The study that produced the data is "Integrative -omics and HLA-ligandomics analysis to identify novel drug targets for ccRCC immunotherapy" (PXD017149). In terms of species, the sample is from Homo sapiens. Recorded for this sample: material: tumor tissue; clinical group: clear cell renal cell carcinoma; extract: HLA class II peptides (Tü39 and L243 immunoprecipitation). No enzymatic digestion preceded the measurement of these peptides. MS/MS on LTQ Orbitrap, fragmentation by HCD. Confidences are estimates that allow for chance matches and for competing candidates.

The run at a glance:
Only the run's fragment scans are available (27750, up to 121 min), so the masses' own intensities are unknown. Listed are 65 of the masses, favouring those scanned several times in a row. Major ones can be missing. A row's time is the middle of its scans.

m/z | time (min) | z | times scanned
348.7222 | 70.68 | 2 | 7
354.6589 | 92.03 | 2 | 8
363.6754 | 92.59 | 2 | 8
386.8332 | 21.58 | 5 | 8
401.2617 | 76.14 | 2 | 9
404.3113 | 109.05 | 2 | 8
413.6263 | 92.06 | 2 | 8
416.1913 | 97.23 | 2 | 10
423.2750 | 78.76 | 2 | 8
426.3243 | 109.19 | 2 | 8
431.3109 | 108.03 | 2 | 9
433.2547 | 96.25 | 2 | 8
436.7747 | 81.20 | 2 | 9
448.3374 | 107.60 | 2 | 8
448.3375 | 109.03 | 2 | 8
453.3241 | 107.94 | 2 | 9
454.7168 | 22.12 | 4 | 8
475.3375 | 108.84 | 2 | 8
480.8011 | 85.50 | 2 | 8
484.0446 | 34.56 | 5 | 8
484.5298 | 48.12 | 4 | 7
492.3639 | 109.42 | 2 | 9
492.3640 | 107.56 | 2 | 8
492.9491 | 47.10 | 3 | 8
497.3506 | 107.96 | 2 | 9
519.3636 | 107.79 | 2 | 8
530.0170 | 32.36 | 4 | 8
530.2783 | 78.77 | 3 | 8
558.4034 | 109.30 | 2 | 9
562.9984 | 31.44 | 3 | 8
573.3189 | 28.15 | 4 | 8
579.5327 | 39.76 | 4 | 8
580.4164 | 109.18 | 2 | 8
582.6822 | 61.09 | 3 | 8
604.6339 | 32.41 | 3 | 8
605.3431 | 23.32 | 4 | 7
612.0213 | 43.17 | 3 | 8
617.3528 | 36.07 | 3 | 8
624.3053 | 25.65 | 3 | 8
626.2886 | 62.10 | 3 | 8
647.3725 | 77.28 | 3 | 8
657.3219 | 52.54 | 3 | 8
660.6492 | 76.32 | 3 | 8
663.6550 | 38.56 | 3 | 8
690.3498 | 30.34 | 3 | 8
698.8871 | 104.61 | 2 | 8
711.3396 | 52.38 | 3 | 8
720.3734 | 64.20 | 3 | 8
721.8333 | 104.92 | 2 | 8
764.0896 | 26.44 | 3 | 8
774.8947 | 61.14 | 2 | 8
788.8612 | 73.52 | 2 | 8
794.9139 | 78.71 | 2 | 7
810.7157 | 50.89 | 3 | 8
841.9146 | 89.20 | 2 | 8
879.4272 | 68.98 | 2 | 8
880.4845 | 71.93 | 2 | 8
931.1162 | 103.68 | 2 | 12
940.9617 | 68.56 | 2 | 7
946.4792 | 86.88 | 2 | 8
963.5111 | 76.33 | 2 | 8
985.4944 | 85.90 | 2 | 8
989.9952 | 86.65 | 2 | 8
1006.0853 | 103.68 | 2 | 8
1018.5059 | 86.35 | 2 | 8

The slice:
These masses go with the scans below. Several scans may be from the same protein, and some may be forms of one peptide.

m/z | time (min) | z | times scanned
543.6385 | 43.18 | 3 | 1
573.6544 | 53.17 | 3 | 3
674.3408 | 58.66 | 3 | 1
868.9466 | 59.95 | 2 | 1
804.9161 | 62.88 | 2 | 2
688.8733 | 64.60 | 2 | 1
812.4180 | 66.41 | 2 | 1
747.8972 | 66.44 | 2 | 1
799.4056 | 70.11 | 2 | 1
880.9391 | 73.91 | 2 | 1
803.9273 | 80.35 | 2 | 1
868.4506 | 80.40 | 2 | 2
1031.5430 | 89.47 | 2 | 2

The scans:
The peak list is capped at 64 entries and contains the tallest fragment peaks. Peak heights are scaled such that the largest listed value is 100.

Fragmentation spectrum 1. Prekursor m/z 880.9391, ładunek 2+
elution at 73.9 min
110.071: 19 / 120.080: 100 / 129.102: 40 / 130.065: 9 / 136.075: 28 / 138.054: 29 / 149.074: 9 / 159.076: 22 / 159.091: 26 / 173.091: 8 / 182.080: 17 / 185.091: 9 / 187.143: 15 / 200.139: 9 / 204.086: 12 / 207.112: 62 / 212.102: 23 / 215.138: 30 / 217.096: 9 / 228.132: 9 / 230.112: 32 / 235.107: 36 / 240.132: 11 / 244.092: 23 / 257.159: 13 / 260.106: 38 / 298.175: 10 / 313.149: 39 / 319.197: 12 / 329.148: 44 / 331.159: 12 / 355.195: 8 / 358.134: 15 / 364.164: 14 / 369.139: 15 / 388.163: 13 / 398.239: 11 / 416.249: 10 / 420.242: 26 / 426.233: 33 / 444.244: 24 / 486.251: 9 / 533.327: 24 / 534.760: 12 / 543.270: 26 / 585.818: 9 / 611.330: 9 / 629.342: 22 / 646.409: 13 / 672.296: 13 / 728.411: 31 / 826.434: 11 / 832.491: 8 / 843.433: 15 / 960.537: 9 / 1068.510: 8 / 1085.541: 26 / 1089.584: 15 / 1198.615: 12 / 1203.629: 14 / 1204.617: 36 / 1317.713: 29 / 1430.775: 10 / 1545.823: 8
Sequence: MQQKLVDQNIFSFY
Estimated confidence: 0.99
Source protein: Cathepsin D (CTSD, P07339)
Fragment ions:
110.071: 19 <unknown> / 120.080: 100 <F immonium> / 129.102: 40 <unknown> / 130.065: 9 <unknown> / 136.075: 28 <Y immonium> / 138.054: 29 <unknown> / 149.074: 9 <unknown> / 159.076: 22 <unknown> / 159.091: 26 <unknown> / 173.091: 8 <unknown> / 182.080: 17 <y1+> / 185.091: 9 <unknown> / 187.143: 15 <unknown> / 200.139: 9 <unknown> / 204.086: 12 <unknown> / 207.112: 62 <unknown> / 212.102: 23 <unknown> / 215.138: 30 <unknown> / 217.096: 9 <unknown> / 228.132: 9 <unknown> / 230.112: 32 <unknown> / 235.107: 36 <unknown> / 240.132: 11 <unknown> / 244.092: 23 <unknown> / 257.159: 13 <unknown> / 260.106: 38 <b2+> / 298.175: 10 <unknown> / 313.149: 39 <unknown> / 319.197: 12 <unknown> / 329.148: 44 <y2+> / 331.159: 12 <unknown> / 355.195: 8 <unknown> / 358.134: 15 <internal DQN> / 364.164: 14 <unknown> / 369.139: 15 <unknown> / 388.163: 13 <b3+> / 398.239: 11 <unknown> / 416.249: 10 <unknown> / 420.242: 26 <unknown> / 426.233: 33 <unknown> / 444.244: 24 <unknown> / 486.251: 9 <b8++> / 533.327: 24 <unknown> / 534.760: 12 <b9-NH3++> / 543.270: 26 <b9++> / 585.818: 9 <unknown> / 611.330: 9 <b5-H2O+> / 629.342: 22 <b5+> / 646.409: 13 <unknown> / 672.296: 13 <unknown> / 728.411: 31 <b6+> / 826.434: 11 <unknown> / 832.491: 8 <unknown> / 843.433: 15 <b7+> / 960.537: 9 <unknown> / 1068.510: 8 <b9-NH3+> / 1085.541: 26 <b9+> / 1089.584: 15 <unknown> / 1198.615: 12 <b10+> / 1203.629: 14 <unknown> / 1204.617: 36 <unknown> / 1317.713: 29 <unknown> / 1430.775: 10 <unknown> / 1545.823: 8 <unknown>

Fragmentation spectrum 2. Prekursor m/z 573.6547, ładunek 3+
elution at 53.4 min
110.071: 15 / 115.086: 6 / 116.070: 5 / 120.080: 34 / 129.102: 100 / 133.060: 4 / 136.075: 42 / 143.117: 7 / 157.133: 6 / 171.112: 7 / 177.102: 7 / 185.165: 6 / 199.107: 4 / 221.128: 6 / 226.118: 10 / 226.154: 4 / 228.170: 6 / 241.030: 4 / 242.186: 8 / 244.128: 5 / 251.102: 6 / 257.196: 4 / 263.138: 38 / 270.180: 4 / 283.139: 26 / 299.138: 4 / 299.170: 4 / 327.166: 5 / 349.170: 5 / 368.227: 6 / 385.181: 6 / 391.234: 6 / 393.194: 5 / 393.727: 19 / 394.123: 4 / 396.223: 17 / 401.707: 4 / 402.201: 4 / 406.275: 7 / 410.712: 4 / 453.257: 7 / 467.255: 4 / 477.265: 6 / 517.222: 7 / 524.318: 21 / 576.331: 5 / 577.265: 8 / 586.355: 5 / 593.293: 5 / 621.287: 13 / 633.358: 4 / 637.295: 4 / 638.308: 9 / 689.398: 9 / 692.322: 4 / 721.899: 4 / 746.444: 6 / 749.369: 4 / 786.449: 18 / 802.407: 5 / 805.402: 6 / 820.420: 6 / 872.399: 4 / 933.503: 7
Sequence: KDDYVKALPGQLKPF
Estimated confidence: 0.99
Source protein: Glutathione S-transferase P (GSTP1, P09211)
Fragment ions:
110.071: 15 <unknown> / 115.086: 6 <unknown> / 116.070: 5 <unknown> / 120.080: 34 <F immonium> / 129.102: 100 <unknown> / 133.060: 4 <unknown> / 136.075: 42 <Y immonium> / 143.117: 7 <unknown> / 157.133: 6 <unknown> / 171.112: 7 <unknown> / 177.102: 7 <unknown> / 185.165: 6 <unknown> / 199.107: 4 <unknown> / 221.128: 6 <unknown> / 226.118: 10 <b2-H2O+> / 226.154: 4 <unknown> / 228.170: 6 <unknown> / 241.030: 4 <unknown> / 242.186: 8 <unknown> / 244.128: 5 <b2+> / 251.102: 6 <unknown> / 257.196: 4 <unknown> / 263.138: 38 <y2+> / 270.180: 4 <unknown> / 283.139: 26 <internal PGQ> / 299.138: 4 <unknown> / 299.170: 4 <internal GQL> / 327.166: 5 <unknown> / 349.170: 5 <unknown> / 368.227: 6 <unknown> / 385.181: 6 <unknown> / 391.234: 6 <y3+> / 393.194: 5 <unknown> / 393.727: 19 <y7++> / 394.123: 4 <internal DDY> / 396.223: 17 <internal LPGQ> / 401.707: 4 <b7-H2O++> / 402.201: 4 <b7-NH3++> / 406.275: 7 <unknown> / 410.712: 4 <b7++> / 453.257: 7 <unknown> / 467.255: 4 <b8++> / 477.265: 6 <unknown> / 517.222: 7 <unknown> / 524.318: 21 <internal PGQLK> / 576.331: 5 <unknown> / 577.265: 8 <unknown> / 586.355: 5 <unknown> / 593.293: 5 <a5+> / 621.287: 13 <b5+> / 633.358: 4 <unknown> / 637.295: 4 <unknown> / 638.308: 9 <unknown> / 689.398: 9 <y6+> / 692.322: 4 <unknown> / 721.899: 4 <unknown> / 746.444: 6 <unknown> / 749.369: 4 <unknown> / 786.449: 18 <y7+> / 802.407: 5 <b7-H2O+> / 805.402: 6 <unknown> / 820.420: 6 <b7+> / 872.399: 4 <unknown> / 933.503: 7 <b8+>

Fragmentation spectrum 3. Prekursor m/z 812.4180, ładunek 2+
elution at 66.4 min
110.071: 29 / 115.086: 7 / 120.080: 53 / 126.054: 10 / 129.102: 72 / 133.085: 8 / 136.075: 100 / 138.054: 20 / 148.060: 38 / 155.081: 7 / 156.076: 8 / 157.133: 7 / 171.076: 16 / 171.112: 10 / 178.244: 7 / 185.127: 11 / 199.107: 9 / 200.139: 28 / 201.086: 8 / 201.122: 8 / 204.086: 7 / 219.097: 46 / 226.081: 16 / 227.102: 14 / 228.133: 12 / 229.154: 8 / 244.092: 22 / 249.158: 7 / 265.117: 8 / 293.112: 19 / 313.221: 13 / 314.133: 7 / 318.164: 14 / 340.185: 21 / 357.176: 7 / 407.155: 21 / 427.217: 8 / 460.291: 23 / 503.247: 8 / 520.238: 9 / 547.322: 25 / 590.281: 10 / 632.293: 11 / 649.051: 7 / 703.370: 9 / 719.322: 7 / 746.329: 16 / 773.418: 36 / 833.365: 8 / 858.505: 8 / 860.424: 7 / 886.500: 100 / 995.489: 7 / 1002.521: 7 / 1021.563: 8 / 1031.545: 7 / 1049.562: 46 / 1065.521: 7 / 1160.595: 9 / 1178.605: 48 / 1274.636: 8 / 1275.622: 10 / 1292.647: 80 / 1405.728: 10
Sequence: KAIFSPELYENIAE
Estimated confidence: 0.99
Source protein: Disintegrin and metalloproteinase domain-containing protein 10 (ADAM10, O14672)
Fragment ions:
110.071: 29 <unknown> / 115.086: 7 <unknown> / 120.080: 53 <F immonium> / 126.054: 10 <unknown> / 129.102: 72 <unknown> / 133.085: 8 <unknown> / 136.075: 100 <Y immonium> / 138.054: 20 <unknown> / 148.060: 38 <y1+> / 155.081: 7 <unknown> / 156.076: 8 <unknown> / 157.133: 7 <internal AI-CO> / 171.076: 16 <unknown> / 171.112: 10 <unknown> / 178.244: 7 <unknown> / 185.127: 11 <internal AI> / 199.107: 9 <internal PE-CO> / 200.139: 28 <b2+> / 201.086: 8 <y2-H2O+> / 201.122: 8 <unknown> / 204.086: 7 <unknown> / 219.097: 46 <y2+> / 226.081: 16 <internal EN-H2O> / 227.102: 14 <internal PE> / 228.133: 12 <internal NI> / 229.154: 8 <unknown> / 244.092: 22 <internal EN> / 249.158: 7 <unknown> / 265.117: 8 <internal YE-CO> / 293.112: 19 <internal YE> / 313.221: 13 <b3+> / 314.133: 7 <internal SPE> / 318.164: 14 <unknown> / 340.185: 21 <internal PEL> / 357.176: 7 <internal ENI> / 407.155: 21 <internal YEN> / 427.217: 8 <internal SPEL> / 460.291: 23 <b4+> / 503.247: 8 <internal PELY> / 520.238: 9 <internal LYEN> / 547.322: 25 <b5+> / 590.281: 10 <unknown> / 632.293: 11 <internal PELYE> / 649.051: 7 <unknown> / 703.370: 9 <b12++> / 719.322: 7 <unknown> / 746.329: 16 <internal PELYEN> / 773.418: 36 <b7+> / 833.365: 8 <unknown> / 858.505: 8 <a8+> / 860.424: 7 <unknown> / 886.500: 100 <b8+> / 995.489: 7 <unknown> / 1002.521: 7 <unknown> / 1021.563: 8 <a9+> / 1031.545: 7 <b9-H2O+> / 1049.562: 46 <b9+> / 1065.521: 7 <unknown> / 1160.595: 9 <b10-H2O+> / 1178.605: 48 <b10+> / 1274.636: 8 <b11-H2O+> / 1275.622: 10 <b11-NH3+> / 1292.647: 80 <b11+> / 1405.728: 10 <b12+>

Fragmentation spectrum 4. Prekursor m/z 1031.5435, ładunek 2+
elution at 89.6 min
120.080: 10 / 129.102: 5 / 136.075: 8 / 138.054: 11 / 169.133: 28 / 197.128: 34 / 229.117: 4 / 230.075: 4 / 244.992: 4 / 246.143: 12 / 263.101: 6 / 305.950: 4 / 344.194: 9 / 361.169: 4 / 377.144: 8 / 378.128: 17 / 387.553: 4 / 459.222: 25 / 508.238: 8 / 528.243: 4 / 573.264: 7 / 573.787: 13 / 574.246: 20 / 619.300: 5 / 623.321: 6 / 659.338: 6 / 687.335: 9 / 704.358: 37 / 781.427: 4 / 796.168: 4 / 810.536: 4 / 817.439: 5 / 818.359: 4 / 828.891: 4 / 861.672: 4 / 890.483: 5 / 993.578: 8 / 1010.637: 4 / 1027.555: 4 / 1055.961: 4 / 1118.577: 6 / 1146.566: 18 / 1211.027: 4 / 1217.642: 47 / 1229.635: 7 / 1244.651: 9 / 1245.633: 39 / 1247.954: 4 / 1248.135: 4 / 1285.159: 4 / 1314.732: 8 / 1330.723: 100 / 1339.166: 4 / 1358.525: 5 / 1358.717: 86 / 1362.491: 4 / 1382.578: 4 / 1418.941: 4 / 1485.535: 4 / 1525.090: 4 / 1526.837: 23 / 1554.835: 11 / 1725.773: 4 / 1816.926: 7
Sequence: MAYPRISVNNVLPVFDNL
Estimated confidence: 0.90
Source protein: Cathepsin D (CTSD, P07339)
Fragment ions:
120.080: 10 <F immonium> / 129.102: 5 <unknown> / 136.075: 8 <Y immonium> / 138.054: 11 <unknown> / 169.133: 28 <internal PV-CO> / 197.128: 34 <internal PV> / 229.117: 4 <y2-NH3+> / 230.075: 4 <internal DN> / 244.992: 4 <unknown> / 246.143: 12 <y2+> / 263.101: 6 <internal FD> / 305.950: 4 <unknown> / 344.194: 9 <internal PVF> / 361.169: 4 <y3+> / 377.144: 8 <internal FDN> / 378.128: 17 <unknown> / 387.553: 4 <unknown> / 459.222: 25 <internal PVFD> / 508.238: 8 <y4+> / 528.243: 4 <unknown> / 573.264: 7 <internal PVFDN> / 573.787: 13 <b10++> / 574.246: 20 <unknown> / 619.300: 5 <b5+> / 623.321: 6 <b11++> / 659.338: 6 <unknown> / 687.335: 9 <y6-NH3+> / 704.358: 37 <y6+> / 781.427: 4 <unknown> / 796.168: 4 <unknown> / 810.536: 4 <unknown> / 817.439: 5 <y7+> / 818.359: 4 <unknown> / 828.891: 4 <unknown> / 861.672: 4 <unknown> / 890.483: 5 <unknown> / 993.578: 8 <unknown> / 1010.637: 4 <unknown> / 1027.555: 4 <unknown> / 1055.961: 4 <unknown> / 1118.577: 6 <a10+> / 1146.566: 18 <b10+> / 1211.027: 4 <unknown> / 1217.642: 47 <a11+> / 1229.635: 7 <unknown> / 1244.651: 9 <unknown> / 1245.633: 39 <b11+> / 1247.954: 4 <unknown> / 1248.135: 4 <unknown> / 1285.159: 4 <unknown> / 1314.732: 8 <unknown> / 1330.723: 100 <a12+> / 1339.166: 4 <unknown> / 1358.525: 5 <unknown> / 1358.717: 86 <b12+> / 1362.491: 4 <unknown> / 1382.578: 4 <unknown> / 1418.941: 4 <unknown> / 1485.535: 4 <unknown> / 1525.090: 4 <unknown> / 1526.837: 23 <a14+> / 1554.835: 11 <b14+> / 1725.773: 4 <unknown> / 1816.926: 7 <b16+>

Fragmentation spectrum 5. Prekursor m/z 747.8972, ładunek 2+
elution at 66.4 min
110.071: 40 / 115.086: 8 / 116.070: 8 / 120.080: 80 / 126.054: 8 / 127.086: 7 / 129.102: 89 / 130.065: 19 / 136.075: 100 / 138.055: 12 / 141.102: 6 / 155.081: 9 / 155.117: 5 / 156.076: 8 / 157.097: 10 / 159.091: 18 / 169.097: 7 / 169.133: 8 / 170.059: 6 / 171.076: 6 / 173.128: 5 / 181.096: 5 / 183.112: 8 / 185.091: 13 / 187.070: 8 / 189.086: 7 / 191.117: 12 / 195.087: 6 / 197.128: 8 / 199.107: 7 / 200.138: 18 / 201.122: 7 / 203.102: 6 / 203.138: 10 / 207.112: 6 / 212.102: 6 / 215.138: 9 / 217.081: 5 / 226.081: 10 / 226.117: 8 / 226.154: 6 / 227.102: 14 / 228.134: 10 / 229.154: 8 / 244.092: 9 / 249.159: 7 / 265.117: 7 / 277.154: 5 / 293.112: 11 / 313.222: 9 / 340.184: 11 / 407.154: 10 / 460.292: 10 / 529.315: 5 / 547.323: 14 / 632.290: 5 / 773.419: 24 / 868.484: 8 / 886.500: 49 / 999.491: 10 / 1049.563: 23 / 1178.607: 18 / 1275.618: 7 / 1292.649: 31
Against scan 3, the neutral mass is about 129.04 Da lighter. Recurring here: that scan's b3+, b4+, b5+, b7+, b8+, b9+, b10+ and b11+.
Sequence: KAIFSPELYENIA
Estimated confidence: 0.99
Source protein: Disintegrin and metalloproteinase domain-containing protein 10 (ADAM10, O14672)
Fragment ions:
110.071: 40 <unknown> / 115.086: 8 <unknown> / 116.070: 8 <unknown> / 120.080: 80 <F immonium> / 126.054: 8 <unknown> / 127.086: 7 <unknown> / 129.102: 89 <unknown> / 130.065: 19 <unknown> / 136.075: 100 <Y immonium> / 138.055: 12 <unknown> / 141.102: 6 <unknown> / 155.081: 9 <unknown> / 155.117: 5 <unknown> / 156.076: 8 <unknown> / 157.097: 10 <internal SP-CO> / 159.091: 18 <unknown> / 169.097: 7 <unknown> / 169.133: 8 <unknown> / 170.059: 6 <unknown> / 171.076: 6 <unknown> / 173.128: 5 <unknown> / 181.096: 5 <unknown> / 183.112: 8 <b2-NH3+> / 185.091: 13 <internal SP> / 187.070: 8 <unknown> / 189.086: 7 <unknown> / 191.117: 12 <unknown> / 195.087: 6 <unknown> / 197.128: 8 <unknown> / 199.107: 7 <internal PE-CO> / 200.138: 18 <b2+> / 201.122: 7 <unknown> / 203.102: 6 <unknown> / 203.138: 10 <y2+> / 207.112: 6 <unknown> / 212.102: 6 <unknown> / 215.138: 9 <unknown> / 217.081: 5 <unknown> / 226.081: 10 <internal EN-H2O> / 226.117: 8 <unknown> / 226.154: 6 <unknown> / 227.102: 14 <internal PE> / 228.134: 10 <internal NI> / 229.154: 8 <unknown> / 244.092: 9 <internal EN> / 249.159: 7 <internal LY-CO> / 265.117: 7 <internal YE-CO> / 277.154: 5 <internal LY> / 293.112: 11 <internal YE> / 313.222: 9 <b3+> / 340.184: 11 <internal PEL> / 407.154: 10 <internal YEN> / 460.292: 10 <b4+> / 529.315: 5 <b5-H2O+> / 547.323: 14 <b5+> / 632.290: 5 <internal PELYE> / 773.419: 24 <b7+> / 868.484: 8 <b8-H2O+> / 886.500: 49 <b8+> / 999.491: 10 <unknown> / 1049.563: 23 <b9+> / 1178.607: 18 <b10+> / 1275.618: 7 <b11-NH3+> / 1292.649: 31 <b11+>

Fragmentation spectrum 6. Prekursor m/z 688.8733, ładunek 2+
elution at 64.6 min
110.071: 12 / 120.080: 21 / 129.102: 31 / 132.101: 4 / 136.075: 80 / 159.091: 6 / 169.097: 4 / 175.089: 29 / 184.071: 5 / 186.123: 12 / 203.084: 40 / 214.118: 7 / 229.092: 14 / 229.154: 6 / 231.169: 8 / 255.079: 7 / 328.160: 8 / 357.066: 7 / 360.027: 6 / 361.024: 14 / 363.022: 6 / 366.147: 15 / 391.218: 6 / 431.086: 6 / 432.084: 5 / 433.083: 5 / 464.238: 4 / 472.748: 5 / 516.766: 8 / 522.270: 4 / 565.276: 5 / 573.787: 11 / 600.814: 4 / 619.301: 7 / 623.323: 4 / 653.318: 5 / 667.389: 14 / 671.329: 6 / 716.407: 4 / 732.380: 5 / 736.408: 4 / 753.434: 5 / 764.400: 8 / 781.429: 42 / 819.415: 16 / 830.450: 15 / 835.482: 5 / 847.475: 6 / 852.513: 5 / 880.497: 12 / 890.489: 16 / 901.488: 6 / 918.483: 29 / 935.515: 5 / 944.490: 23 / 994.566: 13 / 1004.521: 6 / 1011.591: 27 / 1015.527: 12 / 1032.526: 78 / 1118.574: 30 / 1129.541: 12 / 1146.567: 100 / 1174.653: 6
Relative to scan 4, this peptide measures about 685.34 Da lighter. Recurring here: that scan's b5+, b10+, b10++ and b11++. Moved by the same mass: that scan's y7+ to 132.101 (y1+ here).
Sequence: MAYPRISVNNVL
Estimated confidence: 0.99
Source protein: Cathepsin D (CTSD, P07339)
Fragment ions:
110.071: 12 <unknown> / 120.080: 21 <unknown> / 129.102: 31 <unknown> / 132.101: 4 <y1+> / 136.075: 80 <Y immonium> / 159.091: 6 <unknown> / 169.097: 4 <unknown> / 175.089: 29 <a2+> / 184.071: 5 <unknown> / 186.123: 12 <internal VN-CO> / 203.084: 40 <b2+> / 214.118: 7 <internal VN> / 229.092: 14 <internal NN> / 229.154: 6 <unknown> / 231.169: 8 <y2+> / 255.079: 7 <unknown> / 328.160: 8 <internal VNN> / 357.066: 7 <unknown> / 360.027: 6 <unknown> / 361.024: 14 <unknown> / 363.022: 6 <unknown> / 366.147: 15 <b3+> / 391.218: 6 <unknown> / 431.086: 6 <unknown> / 432.084: 5 <unknown> / 433.083: 5 <unknown> / 464.238: 4 <unknown> / 472.748: 5 <unknown> / 516.766: 8 <b9++> / 522.270: 4 <unknown> / 565.276: 5 <b10-NH3++> / 573.787: 11 <b10++> / 600.814: 4 <unknown> / 619.301: 7 <b5+> / 623.323: 4 <b11++> / 653.318: 5 <unknown> / 667.389: 14 <internal PRISVN> / 671.329: 6 <unknown> / 716.407: 4 <unknown> / 732.380: 5 <b6+> / 736.408: 4 <unknown> / 753.434: 5 <unknown> / 764.400: 8 <unknown> / 781.429: 42 <unknown> / 819.415: 16 <b7+> / 830.450: 15 <unknown> / 835.482: 5 <unknown> / 847.475: 6 <unknown> / 852.513: 5 <unknown> / 880.497: 12 <unknown> / 890.489: 16 <a8+> / 901.488: 6 <unknown> / 918.483: 29 <b8+> / 935.515: 5 <unknown> / 944.490: 23 <unknown> / 994.566: 13 <y9-NH3+> / 1004.521: 6 <unknown> / 1011.591: 27 <y9+> / 1015.527: 12 <unknown> / 1032.526: 78 <b9+> / 1118.574: 30 <a10+> / 1129.541: 12 <b10-NH3+> / 1146.567: 100 <b10+> / 1174.653: 6 <y10+>

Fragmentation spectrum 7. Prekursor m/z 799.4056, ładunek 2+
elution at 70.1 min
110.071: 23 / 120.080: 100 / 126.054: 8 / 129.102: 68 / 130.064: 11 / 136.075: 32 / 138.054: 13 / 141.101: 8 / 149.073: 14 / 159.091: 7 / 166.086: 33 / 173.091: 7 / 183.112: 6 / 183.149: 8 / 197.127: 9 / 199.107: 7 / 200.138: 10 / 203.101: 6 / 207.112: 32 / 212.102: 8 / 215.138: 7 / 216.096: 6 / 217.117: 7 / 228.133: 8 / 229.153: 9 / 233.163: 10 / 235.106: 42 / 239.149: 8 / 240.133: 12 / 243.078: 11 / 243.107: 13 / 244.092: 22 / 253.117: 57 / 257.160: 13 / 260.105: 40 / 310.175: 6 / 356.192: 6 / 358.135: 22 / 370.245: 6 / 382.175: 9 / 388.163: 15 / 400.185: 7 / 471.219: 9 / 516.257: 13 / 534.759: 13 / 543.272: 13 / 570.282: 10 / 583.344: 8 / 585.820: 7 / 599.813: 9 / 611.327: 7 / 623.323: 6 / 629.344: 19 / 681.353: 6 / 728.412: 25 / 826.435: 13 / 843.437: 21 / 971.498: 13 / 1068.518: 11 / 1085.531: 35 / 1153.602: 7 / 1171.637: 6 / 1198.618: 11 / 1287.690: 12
Relative to scan 1, the neutral mass is about 163.07 Da lighter. The peaks in common include scan 1's b2+, b3+, b5+, b6+, b7+, b9+, b9++ and b10+. Moved by the same mass: that scan's y2+ to 166.086 (y1+ here).
Sequence: MQQKLVDQNIFSF
Estimated confidence: 0.99
Source protein: Cathepsin D (CTSD, P07339)
Fragment ions:
110.071: 23 <unknown> / 120.080: 100 <F immonium> / 126.054: 8 <unknown> / 129.102: 68 <unknown> / 130.064: 11 <unknown> / 136.075: 32 <unknown> / 138.054: 13 <unknown> / 141.101: 8 <unknown> / 149.073: 14 <unknown> / 159.091: 7 <unknown> / 166.086: 33 <y1+> / 173.091: 7 <unknown> / 183.112: 6 <unknown> / 183.149: 8 <unknown> / 197.127: 9 <unknown> / 199.107: 7 <unknown> / 200.138: 10 <internal NI-CO> / 203.101: 6 <unknown> / 207.112: 32 <unknown> / 212.102: 8 <unknown> / 215.138: 7 <unknown> / 216.096: 6 <internal DQ-CO> / 217.117: 7 <unknown> / 228.133: 8 <internal NI> / 229.153: 9 <unknown> / 233.163: 10 <unknown> / 235.106: 42 <y2-H2O+> / 239.149: 8 <unknown> / 240.133: 12 <unknown> / 243.078: 11 <b2-NH3+> / 243.107: 13 <internal QN> / 244.092: 22 <internal DQ> / 253.117: 57 <y2+> / 257.160: 13 <internal QK> / 260.105: 40 <b2+> / 310.175: 6 <unknown> / 356.192: 6 <b6-NH3++> / 358.135: 22 <internal DQN> / 370.245: 6 <internal QKL> / 382.175: 9 <y3-H2O+> / 388.163: 15 <b3+> / 400.185: 7 <y3+> / 471.219: 9 <internal DQNI> / 516.257: 13 <b4+> / 534.759: 13 <b9-NH3++> / 543.272: 13 <b9++> / 570.282: 10 <unknown> / 583.344: 8 <unknown> / 585.820: 7 <unknown> / 599.813: 9 <b10++> / 611.327: 7 <b5-H2O+> / 623.323: 6 <unknown> / 629.344: 19 <b5+> / 681.353: 6 <unknown> / 728.412: 25 <b6+> / 826.435: 13 <unknown> / 843.437: 21 <b7+> / 971.498: 13 <b8+> / 1068.518: 11 <b9-NH3+> / 1085.531: 35 <b9+> / 1153.602: 7 <unknown> / 1171.637: 6 <unknown> / 1198.618: 11 <b10+> / 1287.690: 12 <unknown>

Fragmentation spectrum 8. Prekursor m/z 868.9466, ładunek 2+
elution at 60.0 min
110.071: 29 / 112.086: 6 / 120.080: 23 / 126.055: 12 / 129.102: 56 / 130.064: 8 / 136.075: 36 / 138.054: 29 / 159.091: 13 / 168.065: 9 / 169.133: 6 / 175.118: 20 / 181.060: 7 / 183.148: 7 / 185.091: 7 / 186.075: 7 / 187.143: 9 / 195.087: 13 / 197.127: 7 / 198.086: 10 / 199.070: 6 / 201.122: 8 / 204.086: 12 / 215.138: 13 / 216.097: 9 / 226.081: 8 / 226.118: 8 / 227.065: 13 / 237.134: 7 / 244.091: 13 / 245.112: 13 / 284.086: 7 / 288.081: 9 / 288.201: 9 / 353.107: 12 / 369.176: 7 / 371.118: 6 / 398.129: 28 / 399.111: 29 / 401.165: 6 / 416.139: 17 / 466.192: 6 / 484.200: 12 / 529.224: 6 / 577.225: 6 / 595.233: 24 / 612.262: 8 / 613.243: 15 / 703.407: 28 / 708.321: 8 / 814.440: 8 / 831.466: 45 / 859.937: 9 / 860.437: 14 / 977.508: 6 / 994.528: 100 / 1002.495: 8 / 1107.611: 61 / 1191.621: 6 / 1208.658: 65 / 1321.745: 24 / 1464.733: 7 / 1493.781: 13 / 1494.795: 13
Sequence: QDGDLTLYQSNTILR
Estimated confidence: 0.99
Source protein: Glutathione S-transferase P (GSTP1, P09211)
Fragment ions:
110.071: 29 <unknown> / 112.086: 6 <R-NH3 immonium> / 120.080: 23 <unknown> / 126.055: 12 <unknown> / 129.102: 56 <unknown> / 130.064: 8 <unknown> / 136.075: 36 <Y immonium> / 138.054: 29 <unknown> / 159.091: 13 <unknown> / 168.065: 9 <unknown> / 169.133: 6 <unknown> / 175.118: 20 <y1+> / 181.060: 7 <unknown> / 183.148: 7 <unknown> / 185.091: 7 <unknown> / 186.075: 7 <unknown> / 187.143: 9 <internal LT-CO> / 195.087: 13 <unknown> / 197.127: 7 <internal LT-H2O> / 198.086: 10 <unknown> / 199.070: 6 <unknown> / 201.122: 8 <unknown> / 204.086: 12 <unknown> / 215.138: 13 <internal LT> / 216.097: 9 <a2+> / 226.081: 8 <b2-H2O+> / 226.118: 8 <unknown> / 227.065: 13 <b2-NH3+> / 237.134: 7 <unknown> / 244.091: 13 <b2+> / 245.112: 13 <unknown> / 284.086: 7 <b3-NH3+> / 288.081: 9 <internal DGD> / 288.201: 9 <y2+> / 353.107: 12 <unknown> / 369.176: 7 <unknown> / 371.118: 6 <unknown> / 398.129: 28 <b4-H2O+> / 399.111: 29 <b4-NH3+> / 401.165: 6 <internal DGDL> / 416.139: 17 <b4+> / 466.192: 6 <unknown> / 484.200: 12 <unknown> / 529.224: 6 <b5+> / 577.225: 6 <unknown> / 595.233: 24 <unknown> / 612.262: 8 <b6-H2O+> / 613.243: 15 <b6-NH3+> / 703.407: 28 <y6+> / 708.321: 8 <unknown> / 814.440: 8 <y7-NH3+> / 831.466: 45 <y7+> / 859.937: 9 <precursor-H2O++> / 860.437: 14 <precursor-H2O++ iso1> / 977.508: 6 <y8-NH3+> / 994.528: 100 <y8+> / 1002.495: 8 <unknown> / 1107.611: 61 <y9+> / 1191.621: 6 <y10-NH3+> / 1208.658: 65 <y10+> / 1321.745: 24 <y11+> / 1464.733: 7 <unknown> / 1493.781: 13 <y13+> / 1494.795: 13 <y13+ iso1>

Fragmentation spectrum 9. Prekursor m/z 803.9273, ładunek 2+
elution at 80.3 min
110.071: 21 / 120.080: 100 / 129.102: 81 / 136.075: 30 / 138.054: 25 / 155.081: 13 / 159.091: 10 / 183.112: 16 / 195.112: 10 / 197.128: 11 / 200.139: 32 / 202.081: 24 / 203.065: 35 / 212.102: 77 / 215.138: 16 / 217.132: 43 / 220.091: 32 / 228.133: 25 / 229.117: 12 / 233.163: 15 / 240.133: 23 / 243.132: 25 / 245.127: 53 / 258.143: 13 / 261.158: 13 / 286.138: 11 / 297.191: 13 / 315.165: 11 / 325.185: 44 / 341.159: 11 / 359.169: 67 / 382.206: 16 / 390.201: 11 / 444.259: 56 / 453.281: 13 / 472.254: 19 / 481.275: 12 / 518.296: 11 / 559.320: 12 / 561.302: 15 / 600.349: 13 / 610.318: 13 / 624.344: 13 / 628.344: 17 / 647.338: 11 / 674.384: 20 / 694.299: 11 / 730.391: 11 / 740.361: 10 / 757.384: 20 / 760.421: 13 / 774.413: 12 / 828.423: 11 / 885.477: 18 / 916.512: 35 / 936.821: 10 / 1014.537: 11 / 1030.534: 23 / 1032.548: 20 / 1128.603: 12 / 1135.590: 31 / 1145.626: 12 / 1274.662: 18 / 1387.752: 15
Sequence: FPNIGVEKFLELNS
Estimated confidence: 0.99
Source protein: Disintegrin and metalloproteinase domain-containing protein 10 (ADAM10, O14672)
Fragment ions:
110.071: 21 <unknown> / 120.080: 100 <F immonium> / 129.102: 81 <unknown> / 136.075: 30 <unknown> / 138.054: 25 <unknown> / 155.081: 13 <unknown> / 159.091: 10 <unknown> / 183.112: 16 <unknown> / 195.112: 10 <unknown> / 197.128: 11 <unknown> / 200.139: 32 <internal NI-CO> / 202.081: 24 <y2-H2O+> / 203.065: 35 <y2-NH3+> / 212.102: 77 <internal PN> / 215.138: 16 <internal LE-CO> / 217.132: 43 <a2+> / 220.091: 32 <y2+> / 228.133: 25 <internal NI> / 229.117: 12 <internal VE> / 233.163: 15 <internal FL-CO> / 240.133: 23 <internal EK-H2O> / 243.132: 25 <internal LE> / 245.127: 53 <b2+> / 258.143: 13 <internal EK> / 261.158: 13 <internal FL> / 286.138: 11 <internal GVE> / 297.191: 13 <unknown> / 315.165: 11 <y3-H2O+> / 325.185: 44 <internal PNI> / 341.159: 11 <b3-H2O+> / 359.169: 67 <b3+> / 382.206: 16 <internal PNIG> / 390.201: 11 <internal FLE> / 444.259: 56 <a4+> / 453.281: 13 <unknown> / 472.254: 19 <b4+> / 481.275: 12 <internal PNIGV> / 518.296: 11 <internal EKFL> / 559.320: 12 <unknown> / 561.302: 15 <unknown> / 600.349: 13 <a6+> / 610.318: 13 <internal PNIGVE> / 624.344: 13 <unknown> / 628.344: 17 <b6+> / 647.338: 11 <unknown> / 674.384: 20 <unknown> / 694.299: 11 <unknown> / 730.391: 11 <y13++> / 740.361: 10 <b7-NH3+> / 757.384: 20 <b7+> / 760.421: 13 <unknown> / 774.413: 12 <unknown> / 828.423: 11 <unknown> / 885.477: 18 <b8+> / 916.512: 35 <unknown> / 936.821: 10 <unknown> / 1014.537: 11 <b9-H2O+> / 1030.534: 23 <unknown> / 1032.548: 20 <b9+> / 1128.603: 12 <b10-NH3+> / 1135.590: 31 <y10+> / 1145.626: 12 <b10+> / 1274.662: 18 <b11+> / 1387.752: 15 <b12+>

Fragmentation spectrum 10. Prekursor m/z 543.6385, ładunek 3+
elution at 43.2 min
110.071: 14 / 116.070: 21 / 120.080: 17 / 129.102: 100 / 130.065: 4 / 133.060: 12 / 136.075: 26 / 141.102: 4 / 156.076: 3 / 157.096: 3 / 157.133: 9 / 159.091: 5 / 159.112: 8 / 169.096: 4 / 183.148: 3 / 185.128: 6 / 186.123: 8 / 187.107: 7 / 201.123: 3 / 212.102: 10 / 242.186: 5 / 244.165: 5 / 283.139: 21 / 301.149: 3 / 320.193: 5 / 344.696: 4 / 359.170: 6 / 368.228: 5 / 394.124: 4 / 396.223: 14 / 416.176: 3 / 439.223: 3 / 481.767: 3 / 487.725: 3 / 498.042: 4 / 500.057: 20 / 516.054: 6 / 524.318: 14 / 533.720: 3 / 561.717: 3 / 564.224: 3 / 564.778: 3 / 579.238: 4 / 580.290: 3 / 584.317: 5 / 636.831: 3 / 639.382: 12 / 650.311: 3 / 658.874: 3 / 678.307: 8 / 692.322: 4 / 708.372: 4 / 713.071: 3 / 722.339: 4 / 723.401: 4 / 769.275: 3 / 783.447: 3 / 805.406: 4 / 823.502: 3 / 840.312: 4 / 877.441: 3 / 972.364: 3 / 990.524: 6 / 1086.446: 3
Sequence: GKDDYVKALPGQLKP
Estimated confidence: 0.99
Source protein: Glutathione S-transferase P (GSTP1, P09211)
Fragment ions:
110.071: 14 <unknown> / 116.070: 21 <y1+> / 120.080: 17 <unknown> / 129.102: 100 <unknown> / 130.065: 4 <unknown> / 133.060: 12 <unknown> / 136.075: 26 <Y immonium> / 141.102: 4 <unknown> / 156.076: 3 <unknown> / 157.096: 3 <unknown> / 157.133: 9 <unknown> / 159.091: 5 <unknown> / 159.112: 8 <unknown> / 169.096: 4 <b2-NH3+> / 183.148: 3 <unknown> / 185.128: 6 <unknown> / 186.123: 8 <b2+> / 187.107: 7 <unknown> / 201.123: 3 <unknown> / 212.102: 10 <unknown> / 242.186: 5 <unknown> / 244.165: 5 <y2+> / 283.139: 21 <b3-H2O+> / 301.149: 3 <b3+> / 320.193: 5 <y6++> / 344.696: 4 <unknown> / 359.170: 6 <unknown> / 368.228: 5 <unknown> / 394.124: 4 <internal DDY> / 396.223: 14 <internal LPGQ> / 416.176: 3 <b4+> / 439.223: 3 <b8++> / 481.767: 3 <unknown> / 487.725: 3 <unknown> / 498.042: 4 <unknown> / 500.057: 20 <unknown> / 516.054: 6 <unknown> / 524.318: 14 <internal PGQLK> / 533.720: 3 <unknown> / 561.717: 3 <unknown> / 564.224: 3 <unknown> / 564.778: 3 <unknown> / 579.238: 4 <b5+> / 580.290: 3 <unknown> / 584.317: 5 <unknown> / 636.831: 3 <b12++> / 639.382: 12 <y6+> / 650.311: 3 <a6+> / 658.874: 3 <unknown> / 678.307: 8 <b6+> / 692.322: 4 <unknown> / 708.372: 4 <unknown> / 713.071: 3 <unknown> / 722.339: 4 <unknown> / 723.401: 4 <unknown> / 769.275: 3 <unknown> / 783.447: 3 <unknown> / 805.406: 4 <unknown> / 823.502: 3 <y8+> / 840.312: 4 <unknown> / 877.441: 3 <b8+> / 972.364: 3 <unknown> / 990.524: 6 <b9+> / 1086.446: 3 <unknown>

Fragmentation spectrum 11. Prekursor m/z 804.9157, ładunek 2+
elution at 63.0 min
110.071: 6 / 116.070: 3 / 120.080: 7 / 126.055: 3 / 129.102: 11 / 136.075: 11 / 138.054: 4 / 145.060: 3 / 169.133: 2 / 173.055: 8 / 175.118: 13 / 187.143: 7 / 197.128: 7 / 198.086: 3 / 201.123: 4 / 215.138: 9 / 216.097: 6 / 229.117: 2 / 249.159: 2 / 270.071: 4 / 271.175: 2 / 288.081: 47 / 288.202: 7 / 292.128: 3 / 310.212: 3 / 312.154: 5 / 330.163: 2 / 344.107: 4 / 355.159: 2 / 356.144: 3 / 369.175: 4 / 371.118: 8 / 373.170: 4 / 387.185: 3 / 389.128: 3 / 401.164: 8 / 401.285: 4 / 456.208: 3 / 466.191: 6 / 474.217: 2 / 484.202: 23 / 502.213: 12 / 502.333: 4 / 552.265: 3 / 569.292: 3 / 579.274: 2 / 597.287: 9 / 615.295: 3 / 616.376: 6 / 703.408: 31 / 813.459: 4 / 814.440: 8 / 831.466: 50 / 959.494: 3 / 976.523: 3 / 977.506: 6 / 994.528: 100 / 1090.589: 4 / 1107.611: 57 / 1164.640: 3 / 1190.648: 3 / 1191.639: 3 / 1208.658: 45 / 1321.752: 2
Against scan 8, this peptide measures about 128.06 Da lighter. The peaks in common include scan 8's y1+, y2+, y6+, y7+, y8+, y9+, y10+ and y11+. Shifted by that mass: that scan's b4+ to 288.081 (b3+ here), b5+ to 401.164 (b4+ here).
Sequence: DGDLTLYQSNTILR
Estimated confidence: 0.99
Source protein: Glutathione S-transferase P (GSTP1, P09211)
Fragment ions:
110.071: 6 <unknown> / 116.070: 3 <unknown> / 120.080: 7 <unknown> / 126.055: 3 <unknown> / 129.102: 11 <unknown> / 136.075: 11 <Y immonium> / 138.054: 4 <unknown> / 145.060: 3 <a2+> / 169.133: 2 <unknown> / 173.055: 8 <b2+> / 175.118: 13 <y1+> / 187.143: 7 <internal LT-CO> / 197.128: 7 <internal LT-H2O> / 198.086: 3 <internal QS-H2O> / 201.123: 4 <internal DL-CO> / 215.138: 9 <internal LT> / 216.097: 6 <internal QS> / 229.117: 2 <internal DL> / 249.159: 2 <unknown> / 270.071: 4 <b3-H2O+> / 271.175: 2 <y2-NH3+> / 288.081: 47 <b3+> / 288.202: 7 <y2+> / 292.128: 3 <internal YQ> / 310.212: 3 <unknown> / 312.154: 5 <internal DLT-H2O> / 330.163: 2 <internal DLT> / 344.107: 4 <unknown> / 355.159: 2 <unknown> / 356.144: 3 <unknown> / 369.175: 4 <unknown> / 371.118: 8 <unknown> / 373.170: 4 <a4+> / 387.185: 3 <internal GDLT> / 389.128: 3 <unknown> / 401.164: 8 <b4+> / 401.285: 4 <y3+> / 456.208: 3 <unknown> / 466.191: 6 <unknown> / 474.217: 2 <a5+> / 484.202: 23 <b5-H2O+> / 502.213: 12 <b5+> / 502.333: 4 <y4+> / 552.265: 3 <unknown> / 569.292: 3 <unknown> / 579.274: 2 <unknown> / 597.287: 9 <b6-H2O+> / 615.295: 3 <b6+> / 616.376: 6 <y5+> / 703.408: 31 <y6+> / 813.459: 4 <y7-H2O+> / 814.440: 8 <y7-NH3+> / 831.466: 50 <y7+> / 959.494: 3 <unknown> / 976.523: 3 <y8-H2O+> / 977.506: 6 <y8-NH3+> / 994.528: 100 <y8+> / 1090.589: 4 <y9-NH3+> / 1107.611: 57 <y9+> / 1164.640: 3 <unknown> / 1190.648: 3 <y10-H2O+> / 1191.639: 3 <y10-NH3+> / 1208.658: 45 <y10+> / 1321.752: 2 <y11+>

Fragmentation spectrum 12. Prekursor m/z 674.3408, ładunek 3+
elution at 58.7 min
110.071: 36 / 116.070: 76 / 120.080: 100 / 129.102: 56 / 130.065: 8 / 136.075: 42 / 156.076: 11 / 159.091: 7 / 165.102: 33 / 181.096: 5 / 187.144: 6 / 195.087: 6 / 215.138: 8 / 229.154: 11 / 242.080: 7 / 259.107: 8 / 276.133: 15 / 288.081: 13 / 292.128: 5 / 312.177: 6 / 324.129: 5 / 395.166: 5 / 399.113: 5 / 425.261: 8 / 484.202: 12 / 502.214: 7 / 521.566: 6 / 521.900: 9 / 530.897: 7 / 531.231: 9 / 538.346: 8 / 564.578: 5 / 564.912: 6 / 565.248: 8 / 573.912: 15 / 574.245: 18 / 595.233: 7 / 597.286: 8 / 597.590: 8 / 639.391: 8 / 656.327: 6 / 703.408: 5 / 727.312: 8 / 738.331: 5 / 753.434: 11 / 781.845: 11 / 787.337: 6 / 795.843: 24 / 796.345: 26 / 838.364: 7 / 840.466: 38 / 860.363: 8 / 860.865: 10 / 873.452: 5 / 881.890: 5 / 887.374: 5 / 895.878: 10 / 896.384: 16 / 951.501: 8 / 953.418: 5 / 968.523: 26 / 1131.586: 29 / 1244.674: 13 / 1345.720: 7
Sequence: FQDGDLTLYQSNTILRH
Estimated confidence: 0.99
Source protein: Glutathione S-transferase P (GSTP1, P09211)
Fragment ions:
110.071: 36 <H immonium> / 116.070: 76 <unknown> / 120.080: 100 <F immonium> / 129.102: 56 <unknown> / 130.065: 8 <unknown> / 136.075: 42 <Y immonium> / 156.076: 11 <y1+> / 159.091: 7 <unknown> / 165.102: 33 <unknown> / 181.096: 5 <unknown> / 187.144: 6 <internal LT-CO> / 195.087: 6 <unknown> / 215.138: 8 <internal LT> / 229.154: 11 <unknown> / 242.080: 7 <unknown> / 259.107: 8 <b2-NH3+> / 276.133: 15 <b2+> / 288.081: 13 <internal DGD> / 292.128: 5 <internal YQ> / 312.177: 6 <y2+> / 324.129: 5 <unknown> / 395.166: 5 <unknown> / 399.113: 5 <unknown> / 425.261: 8 <y3+> / 484.202: 12 <unknown> / 502.214: 7 <unknown> / 521.566: 6 <unknown> / 521.900: 9 <unknown> / 530.897: 7 <unknown> / 531.231: 9 <unknown> / 538.346: 8 <y4+> / 564.578: 5 <unknown> / 564.912: 6 <unknown> / 565.248: 8 <unknown> / 573.912: 15 <unknown> / 574.245: 18 <unknown> / 595.233: 7 <unknown> / 597.286: 8 <unknown> / 597.590: 8 <unknown> / 639.391: 8 <y5+> / 656.327: 6 <unknown> / 703.408: 5 <unknown> / 727.312: 8 <unknown> / 738.331: 5 <unknown> / 753.434: 11 <y6+> / 781.845: 11 <unknown> / 787.337: 6 <unknown> / 795.843: 24 <unknown> / 796.345: 26 <unknown> / 838.364: 7 <unknown> / 840.466: 38 <y7+> / 860.363: 8 <unknown> / 860.865: 10 <unknown> / 873.452: 5 <unknown> / 881.890: 5 <unknown> / 887.374: 5 <unknown> / 895.878: 10 <unknown> / 896.384: 16 <unknown> / 951.501: 8 <y8-NH3+> / 953.418: 5 <unknown> / 968.523: 26 <y8+> / 1131.586: 29 <y9+> / 1244.674: 13 <y10+> / 1345.720: 7 <y11+>

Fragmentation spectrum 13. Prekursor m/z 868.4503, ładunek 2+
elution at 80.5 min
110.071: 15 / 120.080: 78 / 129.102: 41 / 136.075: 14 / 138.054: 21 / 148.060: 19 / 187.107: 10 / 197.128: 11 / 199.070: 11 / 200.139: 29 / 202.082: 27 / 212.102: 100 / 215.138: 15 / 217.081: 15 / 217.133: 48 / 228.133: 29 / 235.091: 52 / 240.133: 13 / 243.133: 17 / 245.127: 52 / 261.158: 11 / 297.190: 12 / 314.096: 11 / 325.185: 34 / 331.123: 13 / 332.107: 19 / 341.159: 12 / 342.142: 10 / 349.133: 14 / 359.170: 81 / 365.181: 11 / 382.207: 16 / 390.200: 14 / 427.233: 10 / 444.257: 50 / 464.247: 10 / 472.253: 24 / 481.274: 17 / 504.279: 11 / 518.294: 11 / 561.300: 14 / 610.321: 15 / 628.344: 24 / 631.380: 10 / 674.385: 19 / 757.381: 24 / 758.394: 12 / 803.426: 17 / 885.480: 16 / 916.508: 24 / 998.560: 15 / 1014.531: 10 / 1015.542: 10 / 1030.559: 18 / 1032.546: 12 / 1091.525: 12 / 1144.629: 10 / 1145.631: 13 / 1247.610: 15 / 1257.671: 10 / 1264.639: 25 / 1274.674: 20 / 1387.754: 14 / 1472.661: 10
Against scan 9, the neutral mass is about 129.05 Da heavier. Shared peaks include that scan's b4+, b6+, b7+, b8+, b9+, b10+, b11+ and b12+. Shifted by that mass: scan 9's y2+ to 349.133 (y3+ here), y10+ to 1264.639 (y11+ here).
Sequence: FPNIGVEKFLELNSE
Estimated confidence: 0.99
Source protein: Disintegrin and metalloproteinase domain-containing protein 10 (ADAM10, O14672)
Fragment ions:
110.071: 15 <unknown> / 120.080: 78 <F immonium> / 129.102: 41 <unknown> / 136.075: 14 <unknown> / 138.054: 21 <unknown> / 148.060: 19 <y1+> / 187.107: 10 <unknown> / 197.128: 11 <unknown> / 199.070: 11 <unknown> / 200.139: 29 <internal NI-CO> / 202.082: 27 <internal NS> / 212.102: 100 <internal PN> / 215.138: 15 <internal LE-CO> / 217.081: 15 <y2-H2O+> / 217.133: 48 <a2+> / 228.133: 29 <internal NI> / 235.091: 52 <y2+> / 240.133: 13 <unknown> / 243.133: 17 <internal LE> / 245.127: 52 <b2+> / 261.158: 11 <internal FL> / 297.190: 12 <unknown> / 314.096: 11 <unknown> / 325.185: 34 <internal PNI> / 331.123: 13 <y3-H2O+> / 332.107: 19 <y3-NH3+> / 341.159: 12 <b3-H2O+> / 342.142: 10 <b3-NH3+> / 349.133: 14 <y3+> / 359.170: 81 <b3+> / 365.181: 11 <unknown> / 382.207: 16 <internal PNIG> / 390.200: 14 <internal FLE> / 427.233: 10 <unknown> / 444.257: 50 <a4+> / 464.247: 10 <unknown> / 472.253: 24 <b4+> / 481.274: 17 <internal PNIGV> / 504.279: 11 <internal VEKF> / 518.294: 11 <internal EKFL> / 561.300: 14 <unknown> / 610.321: 15 <internal PNIGVE> / 628.344: 24 <b6+> / 631.380: 10 <unknown> / 674.385: 19 <unknown> / 757.381: 24 <b7+> / 758.394: 12 <unknown> / 803.426: 17 <unknown> / 885.480: 16 <b8+> / 916.508: 24 <unknown> / 998.560: 15 <unknown> / 1014.531: 10 <b9-H2O+> / 1015.542: 10 <b9-H2O+ iso1> / 1030.559: 18 <unknown> / 1032.546: 12 <b9+> / 1091.525: 12 <y9-NH3+> / 1144.629: 10 <unknown> / 1145.631: 13 <b10+> / 1247.610: 15 <y11-NH3+> / 1257.671: 10 <unknown> / 1264.639: 25 <y11+> / 1274.674: 20 <b11+> / 1387.754: 14 <b12+> / 1472.661: 10 <unknown>

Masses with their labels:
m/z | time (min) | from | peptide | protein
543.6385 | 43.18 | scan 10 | GKDDYVKALPGQLKP | GSTP1
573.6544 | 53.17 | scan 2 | KDDYVKALPGQLKPF | GSTP1
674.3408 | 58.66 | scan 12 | FQDGDLTLYQSNTILRH | GSTP1
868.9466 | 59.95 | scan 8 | QDGDLTLYQSNTILR | GSTP1
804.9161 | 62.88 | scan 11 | DGDLTLYQSNTILR | GSTP1
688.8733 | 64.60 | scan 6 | MAYPRISVNNVL | CTSD
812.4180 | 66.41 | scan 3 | KAIFSPELYENIAE | ADAM10
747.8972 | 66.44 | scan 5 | KAIFSPELYENIA | ADAM10
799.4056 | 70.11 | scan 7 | MQQKLVDQNIFSF | CTSD
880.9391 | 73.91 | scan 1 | MQQKLVDQNIFSFY | CTSD
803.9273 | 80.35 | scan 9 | FPNIGVEKFLELNS | ADAM10
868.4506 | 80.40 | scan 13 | FPNIGVEKFLELNSE | ADAM10
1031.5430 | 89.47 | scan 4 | MAYPRISVNNVLPVFDNL | CTSD

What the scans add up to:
- Scans 1, 4, 6 and 7: 4 peptides of Cathepsin D (CTSD, P07339). These scans cover residues 201-232 of its 412 residues.
- Scans 2, 8, 10, 11 and 12: 5 peptides of Glutathione S-transferase P (GSTP1, P09211). These scans cover residues 56-72 and 115-130 of its 210 residues.
- Scans 3, 5, 9 and 13: 4 peptides of Disintegrin and metalloproteinase domain-containing protein 10 (ADAM10, O14672). These scans cover residues 292-306 and 659-672 of its 748 residues.